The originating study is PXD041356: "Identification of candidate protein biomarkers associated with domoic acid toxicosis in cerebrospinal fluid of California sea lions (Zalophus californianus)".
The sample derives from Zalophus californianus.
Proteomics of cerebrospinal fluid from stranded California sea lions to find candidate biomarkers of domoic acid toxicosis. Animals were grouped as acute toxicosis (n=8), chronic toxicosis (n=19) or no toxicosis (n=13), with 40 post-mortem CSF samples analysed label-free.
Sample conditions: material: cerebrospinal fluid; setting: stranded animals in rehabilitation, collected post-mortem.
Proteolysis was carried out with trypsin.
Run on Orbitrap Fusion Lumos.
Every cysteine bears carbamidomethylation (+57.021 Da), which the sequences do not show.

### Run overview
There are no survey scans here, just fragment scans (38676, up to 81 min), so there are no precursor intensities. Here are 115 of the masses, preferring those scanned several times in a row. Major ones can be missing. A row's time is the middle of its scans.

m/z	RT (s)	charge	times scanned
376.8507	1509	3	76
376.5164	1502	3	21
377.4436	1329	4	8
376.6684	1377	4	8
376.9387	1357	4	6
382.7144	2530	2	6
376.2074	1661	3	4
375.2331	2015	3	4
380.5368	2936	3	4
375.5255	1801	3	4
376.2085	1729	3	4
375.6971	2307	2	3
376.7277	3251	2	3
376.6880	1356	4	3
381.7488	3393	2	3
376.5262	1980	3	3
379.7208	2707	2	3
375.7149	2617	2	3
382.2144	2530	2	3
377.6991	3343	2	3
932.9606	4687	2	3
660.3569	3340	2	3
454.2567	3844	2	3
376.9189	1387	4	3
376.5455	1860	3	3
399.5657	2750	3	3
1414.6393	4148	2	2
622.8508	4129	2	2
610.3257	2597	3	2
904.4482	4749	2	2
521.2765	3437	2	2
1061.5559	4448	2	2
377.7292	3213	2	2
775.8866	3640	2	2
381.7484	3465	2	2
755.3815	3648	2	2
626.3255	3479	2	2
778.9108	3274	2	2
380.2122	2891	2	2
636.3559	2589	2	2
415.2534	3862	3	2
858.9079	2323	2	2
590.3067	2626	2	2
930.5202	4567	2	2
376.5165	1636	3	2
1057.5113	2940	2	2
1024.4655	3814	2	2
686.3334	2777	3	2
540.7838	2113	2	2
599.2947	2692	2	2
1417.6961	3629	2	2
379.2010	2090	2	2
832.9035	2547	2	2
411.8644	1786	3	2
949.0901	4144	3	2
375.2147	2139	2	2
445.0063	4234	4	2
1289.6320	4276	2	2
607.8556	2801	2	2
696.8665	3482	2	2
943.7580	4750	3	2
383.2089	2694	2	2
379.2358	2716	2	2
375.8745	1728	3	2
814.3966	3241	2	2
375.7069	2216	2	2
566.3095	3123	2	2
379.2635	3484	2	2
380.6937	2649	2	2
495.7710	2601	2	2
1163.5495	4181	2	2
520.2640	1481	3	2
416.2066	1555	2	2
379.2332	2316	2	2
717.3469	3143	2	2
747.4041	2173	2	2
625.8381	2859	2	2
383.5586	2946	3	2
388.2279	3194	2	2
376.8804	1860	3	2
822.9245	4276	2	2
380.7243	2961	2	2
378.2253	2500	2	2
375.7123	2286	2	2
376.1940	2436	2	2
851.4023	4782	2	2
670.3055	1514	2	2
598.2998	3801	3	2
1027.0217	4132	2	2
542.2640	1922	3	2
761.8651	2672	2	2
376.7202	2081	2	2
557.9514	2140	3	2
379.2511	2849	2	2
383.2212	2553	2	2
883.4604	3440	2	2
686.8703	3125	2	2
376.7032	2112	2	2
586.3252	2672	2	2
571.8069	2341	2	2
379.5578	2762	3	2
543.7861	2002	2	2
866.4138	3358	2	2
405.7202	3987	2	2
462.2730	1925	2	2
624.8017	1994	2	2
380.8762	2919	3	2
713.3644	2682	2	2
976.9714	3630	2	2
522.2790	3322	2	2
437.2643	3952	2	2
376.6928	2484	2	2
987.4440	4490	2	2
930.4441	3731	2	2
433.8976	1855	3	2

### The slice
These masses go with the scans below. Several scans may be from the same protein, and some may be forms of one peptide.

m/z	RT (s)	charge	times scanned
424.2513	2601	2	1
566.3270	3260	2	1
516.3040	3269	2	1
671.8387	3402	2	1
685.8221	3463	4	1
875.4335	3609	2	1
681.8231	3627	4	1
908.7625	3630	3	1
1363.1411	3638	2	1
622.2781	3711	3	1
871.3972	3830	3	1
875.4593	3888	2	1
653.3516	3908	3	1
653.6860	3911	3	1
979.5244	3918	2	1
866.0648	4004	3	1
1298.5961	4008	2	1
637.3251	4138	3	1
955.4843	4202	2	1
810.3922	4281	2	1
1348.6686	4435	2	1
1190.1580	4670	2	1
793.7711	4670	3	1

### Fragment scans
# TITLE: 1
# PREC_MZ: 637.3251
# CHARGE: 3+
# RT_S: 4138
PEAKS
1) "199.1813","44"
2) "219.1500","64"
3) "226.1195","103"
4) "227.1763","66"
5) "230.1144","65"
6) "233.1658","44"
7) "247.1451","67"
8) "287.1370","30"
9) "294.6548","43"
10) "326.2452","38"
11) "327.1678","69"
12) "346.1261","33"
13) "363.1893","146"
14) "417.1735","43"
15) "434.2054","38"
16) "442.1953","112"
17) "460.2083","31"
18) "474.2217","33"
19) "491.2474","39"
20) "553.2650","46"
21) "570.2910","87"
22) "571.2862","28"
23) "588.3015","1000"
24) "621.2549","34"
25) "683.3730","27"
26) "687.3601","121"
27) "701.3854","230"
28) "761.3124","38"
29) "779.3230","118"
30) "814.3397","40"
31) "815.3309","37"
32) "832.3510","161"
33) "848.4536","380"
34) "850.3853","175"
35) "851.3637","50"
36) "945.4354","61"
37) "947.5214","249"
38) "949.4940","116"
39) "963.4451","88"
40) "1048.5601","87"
Assigned peaks: int VF-CO (219.15), int PQ (226.12), b2 (230.11), int VF (247.15), b3 (287.14), y5(2+) (294.65), int PQT (327.17), int TED (346.13), y3 (363.19), b4 (434.21), int PQTD (442.20), y4-NH3 (474.22), y4 (491.25), y5-H2O (570.29), y5 (588.30), y6-H2O (683.37), y6 (701.39), b7-H2O (761.31), b7 (779.32), b8-H2O (832.35), y7 (848.45), b9-H2O (945.44), y8 (947.52), b9 (963.45)
Top candidate: TQGFTEDAIVFLPQTDK
Reliability: 99%
Likely co-fragmented peptide: LLVVYPWTQR/2 at m/z 637.87, with b2 (227.18), b3 (326.25), y5 (687.36), y7 (949.49), y8 (1048.56)

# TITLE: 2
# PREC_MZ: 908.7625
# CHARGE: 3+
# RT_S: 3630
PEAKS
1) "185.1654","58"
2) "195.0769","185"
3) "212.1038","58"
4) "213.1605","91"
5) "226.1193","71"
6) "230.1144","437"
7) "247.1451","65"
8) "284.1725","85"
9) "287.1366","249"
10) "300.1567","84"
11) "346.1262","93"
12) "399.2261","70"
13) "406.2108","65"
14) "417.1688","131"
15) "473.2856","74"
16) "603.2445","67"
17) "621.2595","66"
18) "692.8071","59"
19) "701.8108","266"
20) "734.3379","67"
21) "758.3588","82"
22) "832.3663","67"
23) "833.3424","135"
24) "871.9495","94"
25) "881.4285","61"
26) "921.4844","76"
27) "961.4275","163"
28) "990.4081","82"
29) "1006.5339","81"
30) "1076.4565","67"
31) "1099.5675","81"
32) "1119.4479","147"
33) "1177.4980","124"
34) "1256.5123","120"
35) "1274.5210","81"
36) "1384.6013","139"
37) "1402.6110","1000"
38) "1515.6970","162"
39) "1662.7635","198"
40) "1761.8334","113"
Against scan 1, this peptide measures about 814.31 Da heavier. The peaks in common include scan 1's b2 and b3. Shifted by that mass, divided by the ion's charge: that scan's y3 to 1177.50 (y9 here), y5 to 1402.61 (y11 here), y5(2+) to 701.81 (y11(2+) here), y6 to 1515.70 (y12 here), y7 to 1662.76 (y13 here).
Assigned peaks: int IV-CO (185.17), b2-H2O (212.10), int IV (213.16), int PQ (226.12), b2 (230.11), int VF (247.15), y2 (284.17), b3 (287.14), int DAI (300.16), int TED (346.13), int DAIV (399.23), y6(2+) (417.17), y11-H2O(2+) (692.81), y11(2+) (701.81), y12(2+) (758.36), y6 (833.34), y14(2+) (881.43), y7 (961.43), y8 (1076.46), y9 (1177.50), y11-H2O (1384.60), y11 (1402.61), y12 (1515.70), y13 (1662.76), y14 (1761.83)
Top candidate: TQGFTEDAIVFLPQTDKCMEEHK
Reliability: 99%

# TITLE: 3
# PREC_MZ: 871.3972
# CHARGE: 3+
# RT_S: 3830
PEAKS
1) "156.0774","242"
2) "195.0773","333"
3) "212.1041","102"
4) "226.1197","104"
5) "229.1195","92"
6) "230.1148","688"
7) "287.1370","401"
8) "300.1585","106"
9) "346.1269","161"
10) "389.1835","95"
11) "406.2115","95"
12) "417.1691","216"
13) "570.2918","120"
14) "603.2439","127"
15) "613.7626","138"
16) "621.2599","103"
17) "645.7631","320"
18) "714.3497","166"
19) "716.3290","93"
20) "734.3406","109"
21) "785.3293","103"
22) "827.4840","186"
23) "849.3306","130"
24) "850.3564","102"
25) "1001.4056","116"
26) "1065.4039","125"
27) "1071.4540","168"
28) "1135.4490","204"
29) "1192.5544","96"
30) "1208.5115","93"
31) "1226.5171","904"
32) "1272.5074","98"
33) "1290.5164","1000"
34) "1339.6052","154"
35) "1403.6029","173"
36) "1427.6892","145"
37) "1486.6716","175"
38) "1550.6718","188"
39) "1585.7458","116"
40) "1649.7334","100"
Compared with scan 2, the neutral mass is about 112.10 Da lighter. The peaks in common include scan 2's b2 and b3. Moved by the same mass, divided by the ion's charge: that scan's y7 to 849.33 (y6 here), y9 to 1065.40 (y8 here), y11 to 1290.52 (y10 here), y11(2+) to 645.76 (y10(2+) here), y12 to 1403.60 (y11 here).
Assigned peaks: y1 (156.08), b2-H2O (212.10), int PQ (226.12), b2 (230.11), b3 (287.14), int DAI (300.16), int TED (346.13), int PQTDK (570.29), y10-CH4SO(2+) (613.76), y10(2+) (645.76), y6-CH4SO (785.33), y6 (849.33), b8 (850.36), y8-CH4SO (1001.41), y8 (1065.40), b11-NH3 (1192.55), y10-CH4SO (1226.52), y10-H2O (1272.51), y10 (1290.52), y11-CH4SO (1339.61), y11 (1403.60), y12-CH4SO (1486.67), y12 (1550.67), y13-CH4SO (1585.75), y13 (1649.73)
Top candidate: TQGFTEDAIVFLPQTDKCM(ox)EEH
Reliability: 90%

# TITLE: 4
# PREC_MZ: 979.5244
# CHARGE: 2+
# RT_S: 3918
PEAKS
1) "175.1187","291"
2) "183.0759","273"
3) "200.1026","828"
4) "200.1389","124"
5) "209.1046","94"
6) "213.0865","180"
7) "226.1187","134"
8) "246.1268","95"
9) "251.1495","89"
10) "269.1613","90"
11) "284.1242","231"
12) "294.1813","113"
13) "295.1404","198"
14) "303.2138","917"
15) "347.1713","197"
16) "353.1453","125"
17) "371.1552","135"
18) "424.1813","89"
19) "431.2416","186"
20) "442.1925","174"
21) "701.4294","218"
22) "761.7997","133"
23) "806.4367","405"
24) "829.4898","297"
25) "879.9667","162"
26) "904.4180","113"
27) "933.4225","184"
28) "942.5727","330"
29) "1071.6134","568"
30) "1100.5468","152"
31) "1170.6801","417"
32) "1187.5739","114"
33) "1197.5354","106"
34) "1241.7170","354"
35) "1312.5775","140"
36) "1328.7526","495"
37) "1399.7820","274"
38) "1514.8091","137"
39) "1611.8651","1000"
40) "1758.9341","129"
Assigned peaks: y1 (175.12), b2-NH3 (183.08), b2 (200.10), int PD (213.09), int PDA (284.12), y2 (303.21), b3 (347.17), int PDAS (371.16), int PDASA (442.19), y6 (701.43), y15(2+) (806.44), y7 (829.49), y16(2+) (879.97), y8 (942.57), y9 (1071.61), y10 (1170.68), y11 (1241.72), y12 (1328.75), y13 (1399.78), y14 (1514.81), y15 (1611.87), y16 (1758.93)
Top candidate: AQFPDASAVELQGLIDKR
Reliability: 99%

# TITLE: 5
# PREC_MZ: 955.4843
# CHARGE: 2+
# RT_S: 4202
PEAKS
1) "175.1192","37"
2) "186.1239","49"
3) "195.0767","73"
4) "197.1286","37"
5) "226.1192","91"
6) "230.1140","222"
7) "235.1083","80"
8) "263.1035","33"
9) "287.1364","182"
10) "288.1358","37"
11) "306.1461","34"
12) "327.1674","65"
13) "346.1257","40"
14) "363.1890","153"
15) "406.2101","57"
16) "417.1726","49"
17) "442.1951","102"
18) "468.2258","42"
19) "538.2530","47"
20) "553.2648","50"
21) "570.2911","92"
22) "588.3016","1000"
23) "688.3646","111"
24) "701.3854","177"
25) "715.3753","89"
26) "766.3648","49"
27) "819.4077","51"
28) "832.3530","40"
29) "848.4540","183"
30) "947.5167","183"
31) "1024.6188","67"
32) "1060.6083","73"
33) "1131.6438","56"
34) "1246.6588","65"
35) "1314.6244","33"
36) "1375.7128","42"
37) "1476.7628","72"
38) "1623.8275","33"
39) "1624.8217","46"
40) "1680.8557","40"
The same neutral mass as scan 1, in a different charge state. Recurring here: scan 1's b2, b3, y3, y5, y6, y7 and y8.
Assigned peaks: int PQ (226.12), b2 (230.11), b3 (287.14), int GFT-H2O (288.14), int GFT (306.15), int PQT (327.17), int TED (346.13), y3 (363.19), int PQTD (442.20), y5-H2O (570.29), y5 (588.30), y12(2+) (688.36), y6 (701.39), b8-H2O (832.35), y7 (848.45), y8 (947.52), y9 (1060.61), y10 (1131.64), y12 (1375.71), y13 (1476.76), y14 (1623.83), y14+i (1624.82), y15 (1680.86)
Top candidate: TQGFTEDAIVFLPQTDK
Reliability: 99%

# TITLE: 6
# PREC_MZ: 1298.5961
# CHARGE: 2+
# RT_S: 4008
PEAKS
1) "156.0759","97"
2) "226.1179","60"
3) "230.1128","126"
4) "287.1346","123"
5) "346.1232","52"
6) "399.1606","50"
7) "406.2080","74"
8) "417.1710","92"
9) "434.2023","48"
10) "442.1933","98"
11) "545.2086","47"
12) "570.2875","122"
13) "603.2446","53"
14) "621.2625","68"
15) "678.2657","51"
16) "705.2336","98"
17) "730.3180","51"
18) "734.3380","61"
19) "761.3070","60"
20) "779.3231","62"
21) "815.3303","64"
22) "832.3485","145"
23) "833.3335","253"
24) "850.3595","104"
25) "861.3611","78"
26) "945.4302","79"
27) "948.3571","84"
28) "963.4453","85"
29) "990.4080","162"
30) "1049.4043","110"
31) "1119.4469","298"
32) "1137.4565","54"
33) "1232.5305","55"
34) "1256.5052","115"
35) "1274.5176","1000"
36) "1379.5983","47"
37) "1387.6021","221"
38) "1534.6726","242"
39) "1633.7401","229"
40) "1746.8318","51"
Against scan 3, this peptide measures about 15.99 Da lighter. Recurring here: scan 3's b2, b3, b8 and y1. Moved by the same mass: that scan's y6 to 833.33, y8 to 1049.40, y10 to 1274.52, y11 to 1387.60, y12 to 1534.67.
Assigned peaks: y1 (156.08), int PQ (226.12), b2 (230.11), b3 (287.13), int TED (346.12), a4 (406.21), b4 (434.20), int PQTD (442.19), y4 (545.21), int PQTDK (570.29), y5 (705.23), int PQTDKC (730.32), b7-H2O (761.31), b7 (779.32), b8-H2O (832.35), y6 (833.33), b8 (850.36), b9-H2O (945.43), y7 (948.36), b9 (963.45), y8 (1049.40), y10-H2O (1256.51), y10 (1274.52), y11 (1387.60), y12 (1534.67), y13 (1633.74), y14 (1746.83)
Top candidate: TQGFTEDAIVFLPQTDKCMEEH
Reliability: 99%

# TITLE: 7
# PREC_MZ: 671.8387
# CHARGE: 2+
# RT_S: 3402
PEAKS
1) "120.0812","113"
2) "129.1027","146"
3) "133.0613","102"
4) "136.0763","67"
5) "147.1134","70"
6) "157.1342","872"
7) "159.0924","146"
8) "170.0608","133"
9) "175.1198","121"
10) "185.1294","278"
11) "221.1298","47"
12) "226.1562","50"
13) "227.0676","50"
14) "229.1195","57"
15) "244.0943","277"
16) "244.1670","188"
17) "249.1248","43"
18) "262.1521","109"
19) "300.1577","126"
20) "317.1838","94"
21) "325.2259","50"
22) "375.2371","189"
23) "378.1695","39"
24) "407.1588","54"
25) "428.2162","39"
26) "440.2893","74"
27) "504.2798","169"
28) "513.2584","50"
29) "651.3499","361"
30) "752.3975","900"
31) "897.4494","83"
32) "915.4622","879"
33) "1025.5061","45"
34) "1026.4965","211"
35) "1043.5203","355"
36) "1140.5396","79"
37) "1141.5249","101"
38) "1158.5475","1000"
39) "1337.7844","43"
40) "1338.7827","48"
Assigned peaks: F immonium (120.08), Y immonium (136.08), a2 (157.13), y1 (175.12), b2 (185.13), int TF-CO (221.13), int ID (229.12), int DQ (244.09), int TF (249.12), y2 (262.15), b3 (300.16), y3 (375.24), int TFE (378.17), int DQY (407.16), b4 (428.22), y4 (504.28), y8-H2O(2+) (513.26), y5 (651.35), y6 (752.40), y7-H2O (897.45), y7 (915.46), y8-H2O (1025.51), y8-NH3 (1026.50), y8 (1043.52), y9-H2O (1140.54), y9-NH3 (1141.52), y9 (1158.55)
Top candidate: AIDQYTFELSR
Reliability: 99%

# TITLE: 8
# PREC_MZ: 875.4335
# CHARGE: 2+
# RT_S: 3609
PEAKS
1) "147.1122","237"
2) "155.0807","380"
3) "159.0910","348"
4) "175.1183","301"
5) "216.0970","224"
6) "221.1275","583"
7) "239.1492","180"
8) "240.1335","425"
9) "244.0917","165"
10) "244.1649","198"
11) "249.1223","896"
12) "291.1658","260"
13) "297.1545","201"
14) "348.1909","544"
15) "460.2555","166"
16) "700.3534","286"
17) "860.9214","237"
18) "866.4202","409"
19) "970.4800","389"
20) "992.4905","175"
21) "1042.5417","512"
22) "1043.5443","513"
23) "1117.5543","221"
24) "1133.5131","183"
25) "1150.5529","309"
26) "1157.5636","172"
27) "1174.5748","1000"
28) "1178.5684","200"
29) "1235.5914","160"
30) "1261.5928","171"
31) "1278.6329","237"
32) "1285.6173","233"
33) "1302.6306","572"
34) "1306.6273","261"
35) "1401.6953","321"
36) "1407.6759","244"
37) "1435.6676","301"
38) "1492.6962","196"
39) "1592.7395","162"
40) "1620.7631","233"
Assigned peaks: no ion series assigned
Top candidate: unidentified

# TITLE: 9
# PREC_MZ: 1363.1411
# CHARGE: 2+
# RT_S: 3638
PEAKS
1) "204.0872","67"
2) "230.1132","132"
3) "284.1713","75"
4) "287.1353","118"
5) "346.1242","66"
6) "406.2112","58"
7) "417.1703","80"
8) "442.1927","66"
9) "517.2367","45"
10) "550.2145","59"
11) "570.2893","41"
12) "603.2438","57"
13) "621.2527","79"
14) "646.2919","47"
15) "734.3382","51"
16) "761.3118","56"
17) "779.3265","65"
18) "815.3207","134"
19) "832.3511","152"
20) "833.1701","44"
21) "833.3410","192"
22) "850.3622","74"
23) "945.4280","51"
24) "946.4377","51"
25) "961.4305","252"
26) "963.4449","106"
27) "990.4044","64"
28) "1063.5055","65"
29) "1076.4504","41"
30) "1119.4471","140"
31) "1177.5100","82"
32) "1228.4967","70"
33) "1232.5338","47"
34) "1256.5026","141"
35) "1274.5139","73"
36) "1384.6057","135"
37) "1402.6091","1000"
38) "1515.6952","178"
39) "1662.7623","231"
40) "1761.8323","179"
Assigned peaks: b2 (230.11), y2 (284.17), b3 (287.14), int TED (346.12), b4-NH3 (417.17), int PQTD (442.19), b5-H2O (517.24), int PQTDK (570.29), b6-H2O (646.29), b7-H2O (761.31), b7 (779.33), y6-H2O (815.32), b8-H2O (832.35), y6 (833.34), b8 (850.36), b9-H2O (945.43), b9-H2O+i (946.44), y7 (961.43), b9 (963.44), y8 (1076.45), y9 (1177.51), y11-H2O (1384.61), y11 (1402.61), y12 (1515.70), y13 (1662.76), y14 (1761.83)
Top candidate: TQGFTEDAIVFLPQTDKCMEEHK at M+1
Reliability: 99%

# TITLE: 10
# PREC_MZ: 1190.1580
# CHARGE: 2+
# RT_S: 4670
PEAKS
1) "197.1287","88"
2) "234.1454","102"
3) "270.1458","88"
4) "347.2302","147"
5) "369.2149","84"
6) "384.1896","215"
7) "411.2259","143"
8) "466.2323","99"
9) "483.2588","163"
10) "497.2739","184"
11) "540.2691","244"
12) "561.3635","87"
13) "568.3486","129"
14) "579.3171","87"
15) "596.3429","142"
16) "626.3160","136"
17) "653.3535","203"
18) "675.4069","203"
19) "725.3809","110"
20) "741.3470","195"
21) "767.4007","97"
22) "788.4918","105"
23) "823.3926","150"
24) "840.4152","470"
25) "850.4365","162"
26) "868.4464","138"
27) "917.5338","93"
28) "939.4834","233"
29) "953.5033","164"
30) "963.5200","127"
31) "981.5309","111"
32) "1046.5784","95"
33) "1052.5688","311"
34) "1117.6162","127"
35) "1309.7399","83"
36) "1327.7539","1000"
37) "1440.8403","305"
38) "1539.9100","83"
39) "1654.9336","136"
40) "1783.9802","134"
Assigned peaks: b2 (197.13), y2 (234.15), int PTA (270.15), y3 (347.23), b4 (369.21), int PTAN (384.19), int PLAE (411.23), b5-NH3 (466.23), b5 (483.26), int PTANL (497.27), int PLAEE (540.27), y5 (561.36), a6 (568.35), b6-NH3 (579.32), b6 (596.34), int PTANLE (626.32), int PLAEEI (653.35), y6 (675.41), b7 (725.38), y7 (788.49), b8-NH3 (823.39), b8 (840.42), y8 (917.53), b9 (939.48), y9 (1046.58), b10 (1052.57), y10 (1117.62), y12-H2O (1309.74), y12 (1327.75), y13 (1440.84), y14 (1539.91), y15 (1654.93), y16 (1783.98)
Top candidate: VPTANLEDVLPLAEEINTILSK
Reliability: 99%

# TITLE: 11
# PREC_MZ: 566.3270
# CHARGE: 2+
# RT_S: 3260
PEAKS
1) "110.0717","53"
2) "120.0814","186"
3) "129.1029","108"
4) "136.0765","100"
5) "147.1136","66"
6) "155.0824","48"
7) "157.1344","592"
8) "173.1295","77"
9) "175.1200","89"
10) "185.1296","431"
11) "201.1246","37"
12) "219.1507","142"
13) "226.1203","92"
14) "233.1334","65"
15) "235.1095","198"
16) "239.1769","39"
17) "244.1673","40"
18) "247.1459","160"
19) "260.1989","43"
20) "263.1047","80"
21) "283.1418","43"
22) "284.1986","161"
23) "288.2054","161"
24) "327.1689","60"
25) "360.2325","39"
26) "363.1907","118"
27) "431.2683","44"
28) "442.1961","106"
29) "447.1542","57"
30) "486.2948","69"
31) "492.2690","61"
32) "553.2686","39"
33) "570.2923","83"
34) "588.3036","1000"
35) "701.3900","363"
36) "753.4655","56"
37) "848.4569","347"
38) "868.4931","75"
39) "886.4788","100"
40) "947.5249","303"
Against scan 1, the neutral mass is about 778.31 Da lighter. Shared peaks include scan 1's y3, y5, y6, y7 and y8. Shifted by that mass: scan 1's b9 to 185.13 (b2 here).
Assigned peaks: F immonium (120.08), y1-H2O (129.10), y1 (147.11), a2 (157.13), b2 (185.13), int VF-CO (219.15), int PQ (226.12), int VF (247.15), b3 (284.20), int PQT (327.17), int IVF (360.23), y3 (363.19), b4 (431.27), int PQTD (442.20), y5-H2O (570.29), y5 (588.30), y6 (701.39), y7 (848.46), y8 (947.52)
Top candidate: AIVFLPQTDK
Reliability: 99%

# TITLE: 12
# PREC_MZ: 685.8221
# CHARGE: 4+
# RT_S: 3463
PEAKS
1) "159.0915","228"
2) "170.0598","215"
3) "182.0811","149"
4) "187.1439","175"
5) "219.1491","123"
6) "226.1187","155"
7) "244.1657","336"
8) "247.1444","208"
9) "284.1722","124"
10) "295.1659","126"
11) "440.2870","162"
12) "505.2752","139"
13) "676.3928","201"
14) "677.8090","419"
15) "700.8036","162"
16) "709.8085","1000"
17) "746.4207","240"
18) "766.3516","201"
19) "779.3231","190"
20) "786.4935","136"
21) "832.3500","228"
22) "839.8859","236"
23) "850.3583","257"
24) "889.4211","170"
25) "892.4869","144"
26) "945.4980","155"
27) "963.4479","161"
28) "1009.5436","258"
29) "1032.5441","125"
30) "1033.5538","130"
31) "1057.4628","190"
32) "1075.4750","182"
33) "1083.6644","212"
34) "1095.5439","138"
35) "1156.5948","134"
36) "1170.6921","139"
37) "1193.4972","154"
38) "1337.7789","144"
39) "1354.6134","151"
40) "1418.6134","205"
Against scan 2, this peptide measures about 15.99 Da heavier. Recurring here: that scan's y2. Moved by the same mass, divided by the ion's charge: scan 2's y9 to 1193.50, y11 to 1418.61, y11(2+) to 709.81, y12(2+) to 766.35, y14(2+) to 889.42.
Assigned peaks: y2 (284.17), y11-CH4SO(2+) (677.81), y11-H2O(2+) (700.80), y11(2+) (709.81), y12(2+) (766.35), b7 (779.32), b8-H2O (832.35), y13(2+) (839.89), b8 (850.36), y14(2+) (889.42), b9 (963.45), y9 (1193.50), y11-CH4SO (1354.61), y11 (1418.61)
Top candidate: TQGFTEDAIVFLPQTDKCM(ox)EEHK
Reliability: 90%

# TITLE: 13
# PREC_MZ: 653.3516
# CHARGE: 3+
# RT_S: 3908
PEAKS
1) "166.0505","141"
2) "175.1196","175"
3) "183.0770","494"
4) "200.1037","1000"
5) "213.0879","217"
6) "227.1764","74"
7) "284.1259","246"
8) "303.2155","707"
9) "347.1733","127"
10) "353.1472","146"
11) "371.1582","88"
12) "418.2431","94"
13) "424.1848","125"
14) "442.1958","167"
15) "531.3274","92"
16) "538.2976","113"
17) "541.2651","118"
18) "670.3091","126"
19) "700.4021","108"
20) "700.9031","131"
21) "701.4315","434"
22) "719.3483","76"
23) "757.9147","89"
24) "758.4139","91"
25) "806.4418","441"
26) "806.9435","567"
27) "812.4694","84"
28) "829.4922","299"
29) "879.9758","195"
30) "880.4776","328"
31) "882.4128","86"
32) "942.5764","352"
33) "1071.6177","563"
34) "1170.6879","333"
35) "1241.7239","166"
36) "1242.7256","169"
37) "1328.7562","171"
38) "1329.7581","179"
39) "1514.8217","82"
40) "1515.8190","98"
The same neutral mass as scan 4, at another charge and at about the same time. Recurring here: scan 4's y8, y9, y10, y11, y12, y14, y15(2+) and y16(2+).
Assigned peaks: y1 (175.12), b2-NH3 (183.08), b2 (200.10), int PD (213.09), int LI (227.18), int PDA (284.13), y2 (303.22), b3 (347.17), int PDAS (371.16), y3 (418.24), int PDASA (442.20), y4 (531.33), int PDASAV (541.27), y13(2+) (700.40), y13(2+)+i (700.90), y6 (701.43), y14(2+) (757.91), y14(2+)+i (758.41), y15(2+) (806.44), y15(2+)+i (806.94), y7-NH3 (812.47), y7 (829.49), y16(2+) (879.98), y16(2+)+i (880.48), y8 (942.58), y9 (1071.62), y10 (1170.69), y11 (1241.72), y11+i (1242.73), y12 (1328.76), y12+i (1329.76), y14 (1514.82), y14+i (1515.82)
Top candidate: AQFPDASAVELQGLIDKR
Reliability: 99%

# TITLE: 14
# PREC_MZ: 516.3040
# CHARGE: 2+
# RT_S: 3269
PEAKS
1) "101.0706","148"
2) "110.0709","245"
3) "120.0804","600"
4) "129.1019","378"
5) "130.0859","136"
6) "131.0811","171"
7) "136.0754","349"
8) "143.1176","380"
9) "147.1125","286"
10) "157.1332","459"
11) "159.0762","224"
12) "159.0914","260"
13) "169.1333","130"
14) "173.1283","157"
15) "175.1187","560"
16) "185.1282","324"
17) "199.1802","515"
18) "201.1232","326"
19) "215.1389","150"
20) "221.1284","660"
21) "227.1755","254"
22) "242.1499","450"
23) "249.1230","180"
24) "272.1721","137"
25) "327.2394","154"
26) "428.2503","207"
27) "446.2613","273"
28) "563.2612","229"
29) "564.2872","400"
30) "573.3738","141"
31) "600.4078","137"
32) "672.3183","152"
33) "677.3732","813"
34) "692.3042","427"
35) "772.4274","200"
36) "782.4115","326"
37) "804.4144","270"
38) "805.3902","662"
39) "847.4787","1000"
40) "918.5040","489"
Assigned peaks: Q immonium (101.07), F immonium (120.08), a2 (157.13), y1 (175.12), b2 (185.13), b3 (242.15), y4 (564.29), y5 (677.37), y7 (847.48)
Top candidate: LAGIINFQR
Reliability: 99%

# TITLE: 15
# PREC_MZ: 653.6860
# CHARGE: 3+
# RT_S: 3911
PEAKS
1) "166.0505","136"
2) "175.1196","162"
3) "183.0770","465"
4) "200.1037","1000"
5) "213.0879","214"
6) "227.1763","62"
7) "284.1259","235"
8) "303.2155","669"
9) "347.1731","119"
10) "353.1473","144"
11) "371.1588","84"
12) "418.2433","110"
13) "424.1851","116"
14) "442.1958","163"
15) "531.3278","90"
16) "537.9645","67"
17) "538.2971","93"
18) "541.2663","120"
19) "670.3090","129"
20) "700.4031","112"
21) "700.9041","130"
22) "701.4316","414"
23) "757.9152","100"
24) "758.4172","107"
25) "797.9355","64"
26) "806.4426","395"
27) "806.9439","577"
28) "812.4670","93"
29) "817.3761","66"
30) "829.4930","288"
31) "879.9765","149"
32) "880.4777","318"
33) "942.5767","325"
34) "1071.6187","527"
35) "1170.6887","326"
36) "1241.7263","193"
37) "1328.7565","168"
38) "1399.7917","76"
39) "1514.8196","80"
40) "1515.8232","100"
Assigned peaks: y1 (175.12), b2-NH3 (183.08), b2 (200.10), int PD (213.09), int LI (227.18), int PDA (284.13), y2 (303.22), b3 (347.17), int PDAS (371.16), y3 (418.24), int PDASA (442.20), y4 (531.33), y15(3+) (537.96), y15(3+)+i (538.30), int PDASAV (541.27), y13(2+) (700.40), y13(2+)+i (700.90), y6 (701.43), y14(2+) (757.92), y14(2+)+i (758.42), y15-NH3(2+) (797.94), y15(2+) (806.44), y15(2+)+i (806.94), y7-NH3 (812.47), y7 (829.49), y16(2+) (879.98), y16(2+)+i (880.48), y8 (942.58), y9 (1071.62), y10 (1170.69), y11 (1241.73), y12 (1328.76), y13 (1399.79), y14 (1514.82), y14+i (1515.82)
Top candidate: AQFPDASAVELQGLIDKR at M+1
Reliability: 99%

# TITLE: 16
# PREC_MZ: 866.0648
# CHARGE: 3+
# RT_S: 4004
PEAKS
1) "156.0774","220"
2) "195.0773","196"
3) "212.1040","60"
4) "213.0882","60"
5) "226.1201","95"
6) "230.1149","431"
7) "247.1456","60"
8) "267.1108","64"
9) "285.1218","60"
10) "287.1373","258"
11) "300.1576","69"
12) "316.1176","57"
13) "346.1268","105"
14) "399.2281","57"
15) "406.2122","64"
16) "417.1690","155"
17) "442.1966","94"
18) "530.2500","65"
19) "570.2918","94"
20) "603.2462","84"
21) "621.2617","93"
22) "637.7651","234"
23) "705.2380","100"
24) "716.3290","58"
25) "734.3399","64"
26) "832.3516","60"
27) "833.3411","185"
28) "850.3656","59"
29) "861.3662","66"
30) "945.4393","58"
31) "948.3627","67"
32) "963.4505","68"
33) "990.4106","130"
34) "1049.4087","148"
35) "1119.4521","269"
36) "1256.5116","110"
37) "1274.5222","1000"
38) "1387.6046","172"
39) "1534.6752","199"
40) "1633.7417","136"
The same neutral mass as scan 6, in a different charge state and at about the same time. Recurring here: scan 6's y5, y6, y7, y8, y10, y11, y12 and y13.
Assigned peaks: y1 (156.08), b2-H2O (212.10), b2-NH3 (213.09), int PQ (226.12), b2 (230.11), int VF (247.15), y2-H2O (267.11), y2 (285.12), b3 (287.14), int DAI (300.16), int EDA (316.12), int TED (346.13), int DAIV (399.23), y6(2+) (417.17), int PQTD (442.20), int PQTDK (570.29), y10(2+) (637.77), y5 (705.24), b8-H2O (832.35), y6 (833.34), b8 (850.37), b9-H2O (945.44), y7 (948.36), b9 (963.45), y8 (1049.41), y10-H2O (1256.51), y10 (1274.52), y11 (1387.60), y12 (1534.68), y13 (1633.74)
Top candidate: TQGFTEDAIVFLPQTDKCMEEH
Reliability: 99%

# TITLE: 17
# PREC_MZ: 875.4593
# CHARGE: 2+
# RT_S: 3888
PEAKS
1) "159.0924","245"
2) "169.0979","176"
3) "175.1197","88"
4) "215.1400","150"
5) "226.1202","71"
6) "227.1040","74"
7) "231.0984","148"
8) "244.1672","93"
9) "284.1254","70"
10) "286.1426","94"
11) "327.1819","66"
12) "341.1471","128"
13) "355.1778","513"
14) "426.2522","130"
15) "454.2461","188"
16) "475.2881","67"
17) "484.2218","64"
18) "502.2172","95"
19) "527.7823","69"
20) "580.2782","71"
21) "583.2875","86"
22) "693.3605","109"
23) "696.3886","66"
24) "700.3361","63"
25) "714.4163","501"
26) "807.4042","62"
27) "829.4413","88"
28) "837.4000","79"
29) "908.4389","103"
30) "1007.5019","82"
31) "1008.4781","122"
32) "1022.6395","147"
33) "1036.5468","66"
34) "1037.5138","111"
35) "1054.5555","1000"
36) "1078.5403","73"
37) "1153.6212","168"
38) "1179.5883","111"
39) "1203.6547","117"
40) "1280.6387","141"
Assigned peaks: W immonium (159.09), int PA (169.10), a2 (215.14), int PQ (226.12), int DPA (284.13), int PQD (341.15), int PAW (355.18), int PAWV (454.25), y4 (475.29), y10(2+) (527.78), y7 (714.42), y8 (829.44), y10-H2O (1036.55), y10 (1054.56), y11 (1153.62)
Top candidate: EIPAWVPQDPAALNTK
Reliability: 90%

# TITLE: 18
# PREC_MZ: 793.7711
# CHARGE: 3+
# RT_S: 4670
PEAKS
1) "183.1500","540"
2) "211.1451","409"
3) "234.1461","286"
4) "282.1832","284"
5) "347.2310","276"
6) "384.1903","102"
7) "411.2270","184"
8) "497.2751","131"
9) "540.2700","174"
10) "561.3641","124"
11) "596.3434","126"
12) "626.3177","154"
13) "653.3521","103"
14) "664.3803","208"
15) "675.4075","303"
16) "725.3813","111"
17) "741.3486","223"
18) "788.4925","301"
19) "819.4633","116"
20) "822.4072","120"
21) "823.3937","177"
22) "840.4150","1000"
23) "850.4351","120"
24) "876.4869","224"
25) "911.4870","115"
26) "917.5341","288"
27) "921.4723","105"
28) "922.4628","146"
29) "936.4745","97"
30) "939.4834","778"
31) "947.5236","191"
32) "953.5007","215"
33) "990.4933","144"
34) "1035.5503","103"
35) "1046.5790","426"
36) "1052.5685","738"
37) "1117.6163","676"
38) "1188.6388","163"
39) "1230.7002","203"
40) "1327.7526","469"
Same neutral mass as scan 10, in a different charge state and at about the same time. Recurring here: that scan's y3, y5, y6, y7, y8, y9, y10 and y12.
Assigned peaks: int LP-CO (183.15), int LP (211.15), y2 (234.15), int PLA (282.18), y3 (347.23), int PTAN (384.19), int PLAE (411.23), int PTANL (497.28), int PLAEE (540.27), y5 (561.36), b6 (596.34), int PTANLE (626.32), int PLAEEI (653.35), y12(2+) (664.38), y6 (675.41), b7 (725.38), y7 (788.49), y15-NH3(2+) (819.46), b8-H2O (822.41), b8-NH3 (823.39), b8 (840.42), a9 (911.49), y8 (917.53), b9-H2O (921.47), b9-NH3 (922.46), b9 (939.48), b10-NH3 (1035.55), y9 (1046.58), b10 (1052.57), y10 (1117.62), y11 (1230.70), y12 (1327.75)
Top candidate: VPTANLEDVLPLAEEINTILSK
Reliability: 99%

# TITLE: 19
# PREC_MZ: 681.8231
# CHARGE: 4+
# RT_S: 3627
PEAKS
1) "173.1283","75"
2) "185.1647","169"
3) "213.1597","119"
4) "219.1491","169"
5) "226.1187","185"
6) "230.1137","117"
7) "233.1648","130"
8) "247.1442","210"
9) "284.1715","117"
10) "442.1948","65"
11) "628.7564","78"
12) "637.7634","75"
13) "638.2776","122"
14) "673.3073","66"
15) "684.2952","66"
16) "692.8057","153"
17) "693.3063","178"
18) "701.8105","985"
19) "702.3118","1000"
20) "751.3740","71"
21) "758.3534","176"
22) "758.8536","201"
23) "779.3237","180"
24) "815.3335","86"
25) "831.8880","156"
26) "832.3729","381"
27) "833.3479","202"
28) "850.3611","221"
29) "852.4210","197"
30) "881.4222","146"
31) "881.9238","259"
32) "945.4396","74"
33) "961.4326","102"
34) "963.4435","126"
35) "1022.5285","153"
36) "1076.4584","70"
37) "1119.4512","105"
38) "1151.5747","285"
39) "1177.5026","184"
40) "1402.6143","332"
Same neutral mass as scan 2, at another charge and at about the same time. Shared peaks include that scan's y2, y7, y8, y9, y11, y11(2+), y12(2+) and y14(2+).
Assigned peaks: int IV-CO (185.16), int IV (213.16), int VF-CO (219.15), int PQ (226.12), b2 (230.11), int VF (247.14), y2 (284.17), int PQTD (442.19), y11-H2O(2+) (692.81), y11-H2O(2+)+i (693.31), y11(2+) (701.81), y11(2+)+i (702.31), y12(2+) (758.35), y12(2+)+i (758.85), b7 (779.32), y13(2+) (831.89), b8 (850.36), y14(2+) (881.42), y14(2+)+i (881.92), b9-H2O (945.44), y7 (961.43), b9 (963.44), y8 (1076.46), y9 (1177.50), y11 (1402.61)
Top candidate: TQGFTEDAIVFLPQTDKCMEEHK
Reliability: 99%

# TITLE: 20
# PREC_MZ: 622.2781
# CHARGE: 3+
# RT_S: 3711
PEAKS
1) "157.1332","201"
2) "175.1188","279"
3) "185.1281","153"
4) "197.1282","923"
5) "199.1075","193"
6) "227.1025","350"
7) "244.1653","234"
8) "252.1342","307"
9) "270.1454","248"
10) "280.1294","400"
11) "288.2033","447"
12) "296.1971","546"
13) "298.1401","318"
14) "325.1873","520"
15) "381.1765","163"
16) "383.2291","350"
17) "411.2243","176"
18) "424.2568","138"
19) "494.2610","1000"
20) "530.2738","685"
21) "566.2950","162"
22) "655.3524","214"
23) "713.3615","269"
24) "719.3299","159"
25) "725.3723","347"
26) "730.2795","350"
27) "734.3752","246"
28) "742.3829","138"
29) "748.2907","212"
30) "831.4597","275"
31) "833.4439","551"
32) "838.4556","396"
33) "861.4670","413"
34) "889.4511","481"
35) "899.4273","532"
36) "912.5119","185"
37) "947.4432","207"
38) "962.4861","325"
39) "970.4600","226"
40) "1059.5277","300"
Assigned peaks: y1 (175.12), y2 (288.20), y4 (566.30), y5 (713.36), b7-H2O (730.28), b7 (748.29), y7 (899.43), y8 (970.46)
Top candidate: HDSSYGTFAGEFYDLR
Reliability: 90%
Likely co-fragmented peptide: LAPEVMEDLVK/2 at m/z 622.33, with b2 (185.13), b4 (411.22), y6 (734.38), y7 (833.44), y8 (962.49)

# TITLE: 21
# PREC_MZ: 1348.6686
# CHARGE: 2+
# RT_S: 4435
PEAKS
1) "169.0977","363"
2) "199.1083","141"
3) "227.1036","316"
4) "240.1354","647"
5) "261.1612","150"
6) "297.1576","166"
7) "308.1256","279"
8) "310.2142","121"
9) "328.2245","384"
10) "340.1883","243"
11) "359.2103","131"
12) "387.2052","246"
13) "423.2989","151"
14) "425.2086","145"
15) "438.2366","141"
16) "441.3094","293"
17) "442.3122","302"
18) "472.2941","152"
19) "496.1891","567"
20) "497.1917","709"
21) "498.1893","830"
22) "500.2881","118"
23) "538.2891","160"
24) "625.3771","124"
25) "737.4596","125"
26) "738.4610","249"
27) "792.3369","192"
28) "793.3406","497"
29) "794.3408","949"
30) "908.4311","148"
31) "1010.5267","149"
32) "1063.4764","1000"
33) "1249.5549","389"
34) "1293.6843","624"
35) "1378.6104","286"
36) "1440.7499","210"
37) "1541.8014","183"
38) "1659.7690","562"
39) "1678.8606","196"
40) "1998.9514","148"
Assigned peaks: int PAA (240.14), b2 (261.16), int PEL (340.19), int PAAPT (438.24), a5 (472.29), b5 (500.29), int PTPEL (538.29), y9 (1063.48), y10 (1249.55), y11 (1378.61), y14 (1659.77), y17 (1998.95)
Top candidate: FLPAAPTPELPAIEWPTNTDLCDK
Reliability: 90%

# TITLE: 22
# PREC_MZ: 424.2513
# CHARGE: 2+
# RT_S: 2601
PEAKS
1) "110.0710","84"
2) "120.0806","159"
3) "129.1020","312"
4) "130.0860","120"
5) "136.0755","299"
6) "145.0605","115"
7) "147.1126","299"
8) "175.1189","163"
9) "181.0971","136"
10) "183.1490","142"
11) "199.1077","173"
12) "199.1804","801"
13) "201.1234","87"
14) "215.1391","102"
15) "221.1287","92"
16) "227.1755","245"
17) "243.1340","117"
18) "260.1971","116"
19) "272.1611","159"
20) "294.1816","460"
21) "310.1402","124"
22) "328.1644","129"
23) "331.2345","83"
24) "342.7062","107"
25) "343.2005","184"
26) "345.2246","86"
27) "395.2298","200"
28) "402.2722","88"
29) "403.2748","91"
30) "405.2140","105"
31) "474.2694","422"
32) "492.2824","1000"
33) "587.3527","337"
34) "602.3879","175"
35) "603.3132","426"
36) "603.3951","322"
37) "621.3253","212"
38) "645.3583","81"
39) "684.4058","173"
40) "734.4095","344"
Assigned peaks: F immonium (120.08), y1-H2O (129.10), y1-NH3 (130.09), y1 (147.11), int PT-H2O (181.10), int PT (199.11), a2 (199.18), int LE-CO (215.14), b2 (227.18), int LE (243.13), y2 (294.18), y3 (395.23), y4-H2O (474.27), y4 (492.28), y5-H2O (603.31), y5 (621.33), y6 (734.41)
Top candidate: ILEPTFK
Reliability: 99%

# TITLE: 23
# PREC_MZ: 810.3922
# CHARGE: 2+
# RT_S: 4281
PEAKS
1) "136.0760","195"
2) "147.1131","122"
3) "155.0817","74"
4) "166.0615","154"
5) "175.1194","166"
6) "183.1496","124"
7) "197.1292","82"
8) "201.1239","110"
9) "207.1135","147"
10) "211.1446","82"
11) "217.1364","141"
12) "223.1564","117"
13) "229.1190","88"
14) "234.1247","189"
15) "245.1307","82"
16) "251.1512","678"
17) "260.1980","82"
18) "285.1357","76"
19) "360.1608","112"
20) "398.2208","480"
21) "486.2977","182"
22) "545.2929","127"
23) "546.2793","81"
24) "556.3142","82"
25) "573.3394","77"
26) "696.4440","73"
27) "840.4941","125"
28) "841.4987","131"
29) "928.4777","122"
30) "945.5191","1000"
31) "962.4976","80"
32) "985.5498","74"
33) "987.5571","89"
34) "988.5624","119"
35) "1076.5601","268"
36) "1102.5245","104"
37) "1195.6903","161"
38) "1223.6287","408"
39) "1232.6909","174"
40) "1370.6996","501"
Assigned peaks: y1 (147.11), y2 (260.20), y4 (486.30), y9 (962.50)
Top candidate: (ac)-MEANGLGSQGFPELK
Reliability: 90%

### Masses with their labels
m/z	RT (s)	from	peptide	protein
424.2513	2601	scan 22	ILEPTFK	Vitamin D-binding protein (A0A6J2DNB7)
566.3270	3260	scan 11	AIVFLPQTDK	PTGDS
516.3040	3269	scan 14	LAGIINFQR	PSMD12
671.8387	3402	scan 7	AIDQYTFELSR	Vitamin D-binding protein (A0A6J2DNB7)
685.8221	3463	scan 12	TQGFTEDAIVFLPQTDKCM(ox)EEHK	PTGDS
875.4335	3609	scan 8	not assigned	-
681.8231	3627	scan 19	TQGFTEDAIVFLPQTDKCMEEHK	PTGDS
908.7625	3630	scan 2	TQGFTEDAIVFLPQTDKCMEEHK	PTGDS
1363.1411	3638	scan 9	TQGFTEDAIVFLPQTDKCMEEHK at M+1	PTGDS
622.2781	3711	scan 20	HDSSYGTFAGEFYDLR	FRRS1L
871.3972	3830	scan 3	TQGFTEDAIVFLPQTDKCM(ox)EEH	PTGDS
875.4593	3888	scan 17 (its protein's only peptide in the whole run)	EIPAWVPQDPAALNTK	AZGP1 (rests on one peptide)
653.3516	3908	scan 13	AQFPDASAVELQGLIDKR	Vitamin D-binding protein (A0A6J2DNB7)
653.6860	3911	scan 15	AQFPDASAVELQGLIDKR at M+1	Vitamin D-binding protein (A0A6J2DNB7)
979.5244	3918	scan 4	AQFPDASAVELQGLIDKR	Vitamin D-binding protein (A0A6J2DNB7)
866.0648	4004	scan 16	TQGFTEDAIVFLPQTDKCMEEH	PTGDS
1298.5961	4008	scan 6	TQGFTEDAIVFLPQTDKCMEEH	PTGDS
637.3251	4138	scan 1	TQGFTEDAIVFLPQTDK	PTGDS
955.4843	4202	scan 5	TQGFTEDAIVFLPQTDK	PTGDS
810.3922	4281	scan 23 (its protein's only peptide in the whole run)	(ac)-MEANGLGSQGFPELK	UROD (rests on one peptide)
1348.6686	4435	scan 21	FLPAAPTPELPAIEWPTNTDLCDK	Vitamin D-binding protein (A0A6J2DNB7)
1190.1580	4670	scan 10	VPTANLEDVLPLAEEINTILSK	Vitamin D-binding protein (A0A6J2DNB7)
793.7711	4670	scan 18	VPTANLEDVLPLAEEINTILSK	Vitamin D-binding protein (A0A6J2DNB7)

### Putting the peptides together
- Scans 1, 2, 3, 5, 6, 9, 11, 12, 16 and 19: 4 peptides of Prostaglandin-H2 D-isomerase (PTGDS, A0A6J2EY39). These scans cover residues 169-191 of its 191 residues.
- Scans 4, 7, 10, 13, 15, 18, 21 and 22: 5 peptides of Vitamin D-binding protein (GC, A0A6J2DNB7). These scans cover residues 257-278, 328-351, 356-366, 378-384 and 442-459 of its 488 residues.